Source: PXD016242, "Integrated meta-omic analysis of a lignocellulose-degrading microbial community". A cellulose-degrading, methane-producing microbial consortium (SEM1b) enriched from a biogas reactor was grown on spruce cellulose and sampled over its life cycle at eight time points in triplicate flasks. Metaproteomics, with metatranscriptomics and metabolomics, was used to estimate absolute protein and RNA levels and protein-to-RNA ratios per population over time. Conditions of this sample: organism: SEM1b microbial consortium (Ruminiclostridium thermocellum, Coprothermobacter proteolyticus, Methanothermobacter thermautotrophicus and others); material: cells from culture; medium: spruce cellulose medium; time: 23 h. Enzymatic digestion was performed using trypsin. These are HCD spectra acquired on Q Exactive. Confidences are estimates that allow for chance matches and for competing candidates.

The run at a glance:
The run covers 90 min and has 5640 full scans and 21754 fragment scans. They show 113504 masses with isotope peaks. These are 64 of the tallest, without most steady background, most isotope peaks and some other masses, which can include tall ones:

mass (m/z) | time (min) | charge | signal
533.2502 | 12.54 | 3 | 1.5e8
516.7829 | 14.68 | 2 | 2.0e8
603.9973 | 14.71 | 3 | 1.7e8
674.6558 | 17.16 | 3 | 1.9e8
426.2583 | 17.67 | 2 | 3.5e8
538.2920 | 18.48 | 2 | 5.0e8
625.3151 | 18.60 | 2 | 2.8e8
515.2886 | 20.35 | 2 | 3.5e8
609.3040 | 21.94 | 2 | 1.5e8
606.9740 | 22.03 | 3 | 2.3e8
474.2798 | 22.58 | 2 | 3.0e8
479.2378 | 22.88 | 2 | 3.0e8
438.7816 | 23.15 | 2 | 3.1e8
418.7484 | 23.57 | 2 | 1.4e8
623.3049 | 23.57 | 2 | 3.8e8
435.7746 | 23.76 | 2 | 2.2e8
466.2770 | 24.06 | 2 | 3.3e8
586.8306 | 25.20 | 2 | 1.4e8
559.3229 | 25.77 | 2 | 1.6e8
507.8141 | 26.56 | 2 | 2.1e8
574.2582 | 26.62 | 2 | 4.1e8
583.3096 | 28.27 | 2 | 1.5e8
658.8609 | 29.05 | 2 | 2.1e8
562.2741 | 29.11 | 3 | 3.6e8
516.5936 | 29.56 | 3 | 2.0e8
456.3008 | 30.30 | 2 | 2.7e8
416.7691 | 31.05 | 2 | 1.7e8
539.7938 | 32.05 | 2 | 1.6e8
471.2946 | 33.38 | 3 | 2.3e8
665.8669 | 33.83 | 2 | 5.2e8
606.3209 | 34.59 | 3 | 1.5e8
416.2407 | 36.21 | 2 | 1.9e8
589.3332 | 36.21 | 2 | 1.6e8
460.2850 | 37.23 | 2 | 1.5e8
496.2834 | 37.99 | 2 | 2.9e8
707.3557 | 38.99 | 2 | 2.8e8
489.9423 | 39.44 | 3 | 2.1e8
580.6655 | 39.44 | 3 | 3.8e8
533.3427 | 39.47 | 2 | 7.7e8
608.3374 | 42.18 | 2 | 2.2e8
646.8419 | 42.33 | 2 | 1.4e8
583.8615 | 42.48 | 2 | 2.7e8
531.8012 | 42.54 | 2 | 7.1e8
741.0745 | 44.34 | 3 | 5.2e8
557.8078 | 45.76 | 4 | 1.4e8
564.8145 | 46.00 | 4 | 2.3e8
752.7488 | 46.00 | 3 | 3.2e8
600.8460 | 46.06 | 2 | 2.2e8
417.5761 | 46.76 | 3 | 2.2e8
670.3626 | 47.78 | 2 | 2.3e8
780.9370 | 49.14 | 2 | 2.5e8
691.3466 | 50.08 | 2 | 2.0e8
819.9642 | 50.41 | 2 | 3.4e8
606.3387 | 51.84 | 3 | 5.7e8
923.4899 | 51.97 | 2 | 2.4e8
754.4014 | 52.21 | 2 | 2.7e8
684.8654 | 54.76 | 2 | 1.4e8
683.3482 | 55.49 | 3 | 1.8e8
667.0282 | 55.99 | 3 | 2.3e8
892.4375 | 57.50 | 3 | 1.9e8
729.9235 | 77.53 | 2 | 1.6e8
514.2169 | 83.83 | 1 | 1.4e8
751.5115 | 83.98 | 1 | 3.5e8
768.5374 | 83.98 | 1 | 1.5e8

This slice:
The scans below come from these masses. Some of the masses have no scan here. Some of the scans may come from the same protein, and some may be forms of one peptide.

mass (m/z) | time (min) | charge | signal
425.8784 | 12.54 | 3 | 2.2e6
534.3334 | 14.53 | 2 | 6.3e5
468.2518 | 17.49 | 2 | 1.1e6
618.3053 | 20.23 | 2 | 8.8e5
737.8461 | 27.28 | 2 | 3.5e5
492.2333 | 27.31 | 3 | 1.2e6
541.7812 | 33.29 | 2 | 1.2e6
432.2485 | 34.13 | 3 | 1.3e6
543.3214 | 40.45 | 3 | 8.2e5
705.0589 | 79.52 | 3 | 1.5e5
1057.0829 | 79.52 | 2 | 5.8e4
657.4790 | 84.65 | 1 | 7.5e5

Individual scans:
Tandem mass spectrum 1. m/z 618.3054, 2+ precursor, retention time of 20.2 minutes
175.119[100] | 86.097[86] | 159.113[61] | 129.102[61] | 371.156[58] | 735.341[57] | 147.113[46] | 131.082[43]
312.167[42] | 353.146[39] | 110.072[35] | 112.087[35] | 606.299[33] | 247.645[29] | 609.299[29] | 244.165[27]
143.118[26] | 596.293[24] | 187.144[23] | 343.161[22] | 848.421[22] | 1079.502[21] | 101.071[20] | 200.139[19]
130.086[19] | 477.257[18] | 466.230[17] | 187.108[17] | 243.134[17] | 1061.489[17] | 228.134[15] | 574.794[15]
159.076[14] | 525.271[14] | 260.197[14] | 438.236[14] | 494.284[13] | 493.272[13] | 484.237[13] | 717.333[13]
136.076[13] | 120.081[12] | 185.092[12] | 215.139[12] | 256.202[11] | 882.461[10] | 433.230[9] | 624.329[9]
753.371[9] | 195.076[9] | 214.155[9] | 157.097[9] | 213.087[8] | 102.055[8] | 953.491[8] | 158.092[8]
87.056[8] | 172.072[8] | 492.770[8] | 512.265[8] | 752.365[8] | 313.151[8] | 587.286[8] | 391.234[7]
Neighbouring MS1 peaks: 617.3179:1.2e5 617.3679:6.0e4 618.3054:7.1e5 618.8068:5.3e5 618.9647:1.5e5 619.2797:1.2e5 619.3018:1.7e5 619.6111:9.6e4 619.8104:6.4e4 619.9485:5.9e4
Annotated peaks: 175.119 [y1] | 494.284 [y3] | 752.365 [y5] | 433.230 [y6^2] | 512.265 [y8^2] | 213.087 [b2] | 371.156 [b4] | 484.237 [b5] | 1061.489 [b9] | 158.092 [y1-17] | 477.257 [y3-17] | 606.299 [y4-17] | 735.341 [y5-17] | 848.421 [y6-17] | 195.076 [b2-18] | 353.146 [b4-18] | 466.230 [b5-18] | 185.092 [a2] | 343.161 [a4] | 609.299 [p-18^2] | 131.082 [internal TG-28] | 159.076 [internal TG] | 187.144 [internal TL-28] | 215.139 [internal TL] | 243.134 [internal LE] | 86.097 [imm L/I] | 101.071 [imm Q] | 102.055 [imm E] | 112.087 [imm R-17] | 136.076 [imm Y]
Leading candidate: [Gln->pyro-Glu]-QTGTLEEYRR
Match probability: 99%
Protein: GTPase Der (der, A3DE77, Acetivibrio thermocellus)

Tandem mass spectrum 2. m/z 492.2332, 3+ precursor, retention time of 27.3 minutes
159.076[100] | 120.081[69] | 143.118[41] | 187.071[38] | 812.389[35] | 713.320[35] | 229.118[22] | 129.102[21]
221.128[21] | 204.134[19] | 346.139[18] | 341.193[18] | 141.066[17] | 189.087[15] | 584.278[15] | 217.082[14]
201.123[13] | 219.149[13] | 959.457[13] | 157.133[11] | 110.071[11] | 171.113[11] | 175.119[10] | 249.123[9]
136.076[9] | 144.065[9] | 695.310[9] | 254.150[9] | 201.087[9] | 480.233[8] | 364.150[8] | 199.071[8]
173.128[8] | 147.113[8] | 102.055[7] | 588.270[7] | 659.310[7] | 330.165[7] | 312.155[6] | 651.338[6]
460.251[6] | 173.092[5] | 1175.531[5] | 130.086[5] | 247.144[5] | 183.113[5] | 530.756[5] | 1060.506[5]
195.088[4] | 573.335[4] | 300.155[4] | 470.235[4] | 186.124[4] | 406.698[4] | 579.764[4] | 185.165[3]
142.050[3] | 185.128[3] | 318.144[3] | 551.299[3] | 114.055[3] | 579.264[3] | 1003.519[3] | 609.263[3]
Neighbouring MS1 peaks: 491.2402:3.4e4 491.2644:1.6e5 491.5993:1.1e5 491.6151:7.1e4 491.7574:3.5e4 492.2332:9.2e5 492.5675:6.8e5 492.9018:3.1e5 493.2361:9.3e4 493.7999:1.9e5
Annotated peaks: 147.113 [y1] | 204.134 [y2] | 341.193 [y3] | 470.235 [y4] | 584.278 [y5] | 713.320 [y6] | 812.389 [y7] | 406.698 [y7^2] | 959.457 [y8] | 480.233 [y8^2] | 1060.506 [y9] | 530.756 [y9^2] | 1175.531 [y10] | 588.270 [y10^2] | 187.071 [b2] | 300.155 [b3] | 129.102 [y1-18] | 130.086 [y1-17] | 186.124 [y2-18] | 695.310 [y6-18] | 579.264 [y10-18^2] | 159.076 [a2] | 157.133 [internal AI-28] | 185.128 [internal AI] | 189.087 [internal DT-28] | 195.088 [internal HG] | 199.071 [internal DT-18] | 201.123 [internal ID-28] | 217.082 [internal DT] | 219.149 [internal FV-28] | 221.128 [internal TF-28] | 229.118 [internal ID] | 247.144 [internal FV] | 249.123 [internal TF] | 312.155 [internal IDT-18] | 330.165 [internal IDT] | 346.139 [internal DTF-18] | 364.150 [internal DTF] | 102.055 [imm E] | 110.071 [imm H] | 120.081 [imm F] | 579.764 [y10-18^2 M+1]
Leading candidate: DAIDTFVENEHGK
Match probability: 99%
Protein: GTPase Der (der, A3DE77, Acetivibrio thermocellus)

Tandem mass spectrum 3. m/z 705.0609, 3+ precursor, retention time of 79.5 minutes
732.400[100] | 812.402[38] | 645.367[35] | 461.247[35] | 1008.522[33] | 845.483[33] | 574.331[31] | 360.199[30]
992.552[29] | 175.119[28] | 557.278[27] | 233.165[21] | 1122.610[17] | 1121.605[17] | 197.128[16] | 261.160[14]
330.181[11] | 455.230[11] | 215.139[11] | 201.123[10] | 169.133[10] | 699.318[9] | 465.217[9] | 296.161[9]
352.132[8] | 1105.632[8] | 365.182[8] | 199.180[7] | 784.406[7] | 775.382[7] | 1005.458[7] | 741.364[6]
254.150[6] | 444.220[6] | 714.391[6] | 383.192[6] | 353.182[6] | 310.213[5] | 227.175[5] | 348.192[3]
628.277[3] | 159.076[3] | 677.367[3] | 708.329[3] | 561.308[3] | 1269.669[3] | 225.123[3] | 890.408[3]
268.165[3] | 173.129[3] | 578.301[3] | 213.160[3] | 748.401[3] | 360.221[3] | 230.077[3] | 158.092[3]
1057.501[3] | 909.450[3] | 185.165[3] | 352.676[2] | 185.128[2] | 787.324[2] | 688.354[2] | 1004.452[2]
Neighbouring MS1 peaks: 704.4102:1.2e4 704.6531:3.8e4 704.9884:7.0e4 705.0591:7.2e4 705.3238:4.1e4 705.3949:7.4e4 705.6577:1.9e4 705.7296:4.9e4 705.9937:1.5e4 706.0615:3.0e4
Annotated peaks: 175.119 [y1] | 360.199 [y3] | 461.247 [y4] | 574.331 [y5] | 645.367 [y6] | 732.400 [y7] | 845.483 [y8] | 992.552 [y9] | 1105.632 [y10] | 465.217 [b4] | 578.301 [b5] | 741.364 [b6] | 812.402 [b7] | 909.450 [b8] | 1008.522 [b9] | 1121.605 [b10] | 158.092 [y1-17] | 444.220 [y4-17] | 714.391 [y7-18] | 677.367 [b6-64] | 748.401 [b7-64] | 784.406 [a7] | 159.076 [internal SA] | 169.133 [internal PV-28] | 173.129 [internal IS-28] | 185.128 [internal AL] | 185.165 [internal VI-28] | 197.128 [internal PV] | 201.123 [internal IS] | 213.160 [internal VI] | 215.139 [internal LT] | 233.165 [internal IF-28] | 261.160 [internal IF] | 268.165 [internal APV] | 310.213 [internal PVI] | 348.192 [internal LYA] | 352.132 [internal GFM[Oxidation]] | 1122.610 [b10 M+1]
Leading candidate: LGFM[Oxidation]LYAPVIFISALTGQR
Match probability: 98%
Protein: GTPase Der (der, A3DE77, Acetivibrio thermocellus)

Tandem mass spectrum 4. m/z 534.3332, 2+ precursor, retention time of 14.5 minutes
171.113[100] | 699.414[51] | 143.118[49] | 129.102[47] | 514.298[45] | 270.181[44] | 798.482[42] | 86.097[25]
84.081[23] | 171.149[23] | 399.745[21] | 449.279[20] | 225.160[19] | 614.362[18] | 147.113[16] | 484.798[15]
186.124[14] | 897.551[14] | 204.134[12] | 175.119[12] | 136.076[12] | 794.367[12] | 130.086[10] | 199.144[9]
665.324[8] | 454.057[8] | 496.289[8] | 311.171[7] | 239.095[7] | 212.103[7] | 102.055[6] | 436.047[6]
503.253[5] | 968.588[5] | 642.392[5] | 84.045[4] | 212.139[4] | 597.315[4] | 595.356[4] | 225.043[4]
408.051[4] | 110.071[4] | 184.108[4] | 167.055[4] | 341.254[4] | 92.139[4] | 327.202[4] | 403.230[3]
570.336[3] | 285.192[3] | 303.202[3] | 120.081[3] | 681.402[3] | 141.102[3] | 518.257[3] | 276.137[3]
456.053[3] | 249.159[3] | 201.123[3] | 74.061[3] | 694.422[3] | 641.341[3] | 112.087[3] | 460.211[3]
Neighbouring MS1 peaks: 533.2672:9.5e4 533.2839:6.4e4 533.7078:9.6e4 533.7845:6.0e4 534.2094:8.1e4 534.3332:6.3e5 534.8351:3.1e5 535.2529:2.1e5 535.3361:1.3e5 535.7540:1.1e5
Annotated peaks: 147.113 [y1] | 204.134 [y2] | 303.202 [y3] | 514.298 [y5] | 642.392 [y6] | 699.414 [y7] | 798.482 [y8] | 399.745 [y8^2] | 897.551 [y9] | 449.279 [y9^2] | 968.588 [y10] | 484.798 [y10^2] | 171.113 [b2] | 270.181 [b3] | 129.102 [y1-18] | 130.086 [y1-17] | 186.124 [y2-18] | 285.192 [y3-18] | 143.118 [a2] | 171.149 [internal VV-28] | 184.108 [internal PN-28] | 199.144 [internal VV] | 212.103 [internal PN] | 311.171 [internal PNV] | 327.202 [internal AVVG] | 84.081 [imm K-17]
Leading candidate: VAVVGKPNVGK
Match probability: 99%
Protein: GTPase Der (der, A3DE77, Acetivibrio thermocellus)

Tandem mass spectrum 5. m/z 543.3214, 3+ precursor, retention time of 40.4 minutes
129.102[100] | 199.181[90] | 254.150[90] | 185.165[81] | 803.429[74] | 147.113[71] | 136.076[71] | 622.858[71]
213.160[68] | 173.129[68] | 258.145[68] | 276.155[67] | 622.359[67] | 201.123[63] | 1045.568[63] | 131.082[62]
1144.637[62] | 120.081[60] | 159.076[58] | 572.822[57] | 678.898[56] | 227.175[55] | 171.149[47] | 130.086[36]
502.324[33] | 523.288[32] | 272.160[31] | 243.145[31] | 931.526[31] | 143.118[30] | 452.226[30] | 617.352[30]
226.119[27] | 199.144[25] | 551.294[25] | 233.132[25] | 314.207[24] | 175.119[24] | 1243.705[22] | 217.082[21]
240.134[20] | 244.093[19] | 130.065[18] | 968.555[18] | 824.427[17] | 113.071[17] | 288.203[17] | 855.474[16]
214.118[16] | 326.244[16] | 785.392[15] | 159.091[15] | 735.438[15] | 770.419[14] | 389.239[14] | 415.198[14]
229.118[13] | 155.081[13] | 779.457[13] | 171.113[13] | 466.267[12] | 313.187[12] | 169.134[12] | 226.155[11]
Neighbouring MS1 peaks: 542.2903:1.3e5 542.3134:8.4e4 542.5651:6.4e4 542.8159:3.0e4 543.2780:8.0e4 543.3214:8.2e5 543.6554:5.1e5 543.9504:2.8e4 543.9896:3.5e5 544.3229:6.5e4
Annotated peaks: 147.113 [y1] | 276.155 [y2] | 389.239 [y3] | 502.324 [y4] | 617.352 [y5] | 803.429 [y6] | 931.526 [y7] | 466.267 [y7^2] | 1045.568 [y8] | 523.288 [y8^2] | 1144.637 [y9] | 572.822 [y9^2] | 1243.705 [y10] | 622.359 [y10^2] | 678.898 [y11^2] | 735.438 [y12^2] | 159.076 [b2] | 272.160 [b3] | 129.102 [y1-18] | 130.086 [y1-17] | 258.145 [y2-18] | 254.150 [b3-18] | 131.082 [a2] | 171.149 [internal VV-28] | 173.129 [internal SI-28] | 185.165 [internal IV-28] | 199.144 [internal VV] | 199.181 [internal II-28] | 201.123 [internal SI] | 213.160 [internal IV] | 214.118 [internal VN] | 227.175 [internal II] | 229.118 [internal DL] | 243.145 [internal NK] | 313.187 [internal VVN] | 314.207 [internal SII] | 326.244 [internal IIV] | 415.198 [internal WDL] | 159.091 [imm W] | 622.858 [y10^2 M+1]
Leading candidate: ASIIVVNKWDLIEK
Match probability: 99%
Protein: GTPase Der (der, A3DE77, Acetivibrio thermocellus)

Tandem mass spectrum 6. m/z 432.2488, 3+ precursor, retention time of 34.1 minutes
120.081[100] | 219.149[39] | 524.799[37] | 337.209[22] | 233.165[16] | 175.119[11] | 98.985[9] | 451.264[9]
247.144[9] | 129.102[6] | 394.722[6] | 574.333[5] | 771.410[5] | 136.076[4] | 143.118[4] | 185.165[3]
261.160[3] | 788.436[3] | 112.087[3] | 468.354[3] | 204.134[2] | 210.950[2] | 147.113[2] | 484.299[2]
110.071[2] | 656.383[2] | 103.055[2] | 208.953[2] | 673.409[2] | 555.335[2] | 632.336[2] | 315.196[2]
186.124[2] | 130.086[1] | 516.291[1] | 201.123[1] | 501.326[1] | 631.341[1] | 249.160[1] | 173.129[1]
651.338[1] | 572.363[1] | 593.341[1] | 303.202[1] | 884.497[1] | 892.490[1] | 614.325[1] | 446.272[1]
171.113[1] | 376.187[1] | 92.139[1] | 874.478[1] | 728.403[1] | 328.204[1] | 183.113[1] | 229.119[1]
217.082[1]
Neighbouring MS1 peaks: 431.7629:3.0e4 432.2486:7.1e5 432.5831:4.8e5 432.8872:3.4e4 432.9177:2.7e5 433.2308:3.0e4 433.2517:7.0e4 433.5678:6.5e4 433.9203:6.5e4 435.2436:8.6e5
Annotated peaks: 175.119 [y1] | 501.326 [y4] | 572.363 [y5] | 673.409 [y6] | 337.209 [y6^2] | 788.436 [y7] | 394.722 [y7^2] | 451.264 [y8^2] | 524.799 [y9^2] | 574.333 [y10^2] | 247.144 [b2] | 484.299 [y4-17] | 555.335 [y5-17] | 656.383 [y6-17] | 328.204 [y6-18^2] | 771.410 [y7-17] | 884.497 [y8-17] | 219.149 [a2] | 143.118 [internal GI-28] | 171.113 [internal GI] | 201.123 [internal ID-28] | 217.082 [internal DT] | 229.119 [internal ID] | 233.165 [internal FI-28] | 261.160 [internal FI] | 376.187 [internal FID] | 112.087 [imm R-17] | 120.081 [imm F]
Leading candidate: FVFIDTAGIRR
Match probability: 99%
Protein: GTPase Der (der, A3DE77, Acetivibrio thermocellus)

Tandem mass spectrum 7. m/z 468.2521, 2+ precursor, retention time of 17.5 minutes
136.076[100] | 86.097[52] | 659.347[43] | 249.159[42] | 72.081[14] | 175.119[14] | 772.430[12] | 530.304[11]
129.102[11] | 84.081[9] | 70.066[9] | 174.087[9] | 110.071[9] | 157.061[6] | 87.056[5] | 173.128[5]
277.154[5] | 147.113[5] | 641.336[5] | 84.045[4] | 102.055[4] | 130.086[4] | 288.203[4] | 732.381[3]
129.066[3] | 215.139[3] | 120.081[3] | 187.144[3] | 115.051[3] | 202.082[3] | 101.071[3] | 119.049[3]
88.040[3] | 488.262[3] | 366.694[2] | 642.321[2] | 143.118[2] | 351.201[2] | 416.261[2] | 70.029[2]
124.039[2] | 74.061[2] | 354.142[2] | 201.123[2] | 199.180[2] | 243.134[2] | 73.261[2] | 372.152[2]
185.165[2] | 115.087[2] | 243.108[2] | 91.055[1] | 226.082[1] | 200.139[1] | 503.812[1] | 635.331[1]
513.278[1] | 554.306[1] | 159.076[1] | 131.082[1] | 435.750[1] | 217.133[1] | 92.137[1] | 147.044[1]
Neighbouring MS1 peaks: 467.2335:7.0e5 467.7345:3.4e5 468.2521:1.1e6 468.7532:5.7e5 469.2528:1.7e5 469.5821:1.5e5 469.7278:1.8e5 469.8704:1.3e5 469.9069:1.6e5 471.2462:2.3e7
Annotated peaks: 175.119 [y1] | 288.203 [y2] | 416.261 [y3] | 530.304 [y4] | 659.347 [y5] | 772.430 [y6] | 277.154 [b2] | 513.278 [y4-17] | 641.336 [y5-18] | 642.321 [y5-17] | 249.159 [a2] | 215.139 [internal LE-28] | 243.108 [internal NQ] | 243.134 [internal LE] | 354.142 [internal ENQ-18] | 372.152 [internal ENQ] | 84.045 [imm E-18] | 86.097 [imm L/I] | 87.056 [imm N] | 101.071 [imm Q] | 102.055 [imm E] | 136.076 [imm Y]
Leading candidate: YLENQLR
Match probability: 90%
Also possible: YLENQIR, probability 10%
The I/L forms fit the peaks equally well.
Protein: GTPase Der (der, A3DE77, Acetivibrio thermocellus)

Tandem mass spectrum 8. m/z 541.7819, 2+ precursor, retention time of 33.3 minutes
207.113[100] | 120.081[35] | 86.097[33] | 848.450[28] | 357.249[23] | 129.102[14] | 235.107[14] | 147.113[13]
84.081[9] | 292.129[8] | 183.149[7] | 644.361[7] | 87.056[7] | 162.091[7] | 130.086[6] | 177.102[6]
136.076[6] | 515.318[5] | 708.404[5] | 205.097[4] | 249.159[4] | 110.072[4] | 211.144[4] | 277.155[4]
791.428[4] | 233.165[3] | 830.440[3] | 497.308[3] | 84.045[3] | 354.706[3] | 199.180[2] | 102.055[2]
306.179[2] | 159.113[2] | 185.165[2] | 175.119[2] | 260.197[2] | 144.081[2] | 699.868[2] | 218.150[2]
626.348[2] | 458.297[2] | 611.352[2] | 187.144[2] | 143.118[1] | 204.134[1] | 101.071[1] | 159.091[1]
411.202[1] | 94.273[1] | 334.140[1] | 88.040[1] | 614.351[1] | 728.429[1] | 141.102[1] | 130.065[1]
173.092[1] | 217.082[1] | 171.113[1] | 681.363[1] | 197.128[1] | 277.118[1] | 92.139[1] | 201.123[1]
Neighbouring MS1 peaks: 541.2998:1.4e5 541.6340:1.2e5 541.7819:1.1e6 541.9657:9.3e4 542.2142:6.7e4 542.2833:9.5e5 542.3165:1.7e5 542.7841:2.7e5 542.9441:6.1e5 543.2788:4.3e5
Annotated peaks: 147.113 [y1] | 260.197 [y2] | 357.249 [y3] | 458.297 [y4] | 515.318 [y5] | 644.361 [y6] | 791.428 [y7] | 848.450 [y8] | 235.107 [b2] | 292.129 [b3] | 129.102 [y1-18] | 130.086 [y1-17] | 497.308 [y5-18] | 249.159 [y5-18^2] | 626.348 [y6-18] | 830.440 [y8-18] | 207.113 [a2] | 177.102 [internal FG-28] | 183.149 [internal PI-28] | 205.097 [internal FG] | 211.144 [internal PI] | 277.118 [internal FE] | 334.140 [internal GFE] | 84.045 [imm E-18] | 84.081 [imm K-17] | 86.097 [imm L/I] | 102.055 [imm E] | 120.081 [imm F]
Leading candidate: SFGFEGTPIK
Match probability: 99%
Protein: GTPase Der (der, A3DE77, Acetivibrio thermocellus)

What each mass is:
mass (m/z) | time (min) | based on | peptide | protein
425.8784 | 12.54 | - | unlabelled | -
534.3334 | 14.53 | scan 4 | VAVVGKPNVGK | der
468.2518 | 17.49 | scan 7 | YLENQLR | der
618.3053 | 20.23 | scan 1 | [Gln->pyro-Glu]-QTGTLEEYRR | der
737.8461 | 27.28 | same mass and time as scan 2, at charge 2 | DAIDTFVENEHGK | der
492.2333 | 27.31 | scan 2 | DAIDTFVENEHGK | der
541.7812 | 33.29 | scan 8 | SFGFEGTPIK | der
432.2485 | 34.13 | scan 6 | FVFIDTAGIRR | der
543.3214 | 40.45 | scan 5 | ASIIVVNKWDLIEK | der
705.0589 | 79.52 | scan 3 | LGFM[Oxidation]LYAPVIFISALTGQR | der
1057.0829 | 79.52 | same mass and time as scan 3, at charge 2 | LGFM[Oxidation]LYAPVIFISALTGQR | der
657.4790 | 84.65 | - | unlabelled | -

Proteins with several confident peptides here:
- Scans 1, 2, 3, 4, 5, 6, 7 and 8: 8 peptides of GTPase Der (der, A3DE77, Acetivibrio thermocellus). These scans cover residues 180-190, 214-237, 290-313, 319-337, 414-420 and 422-431 of its 440 residues.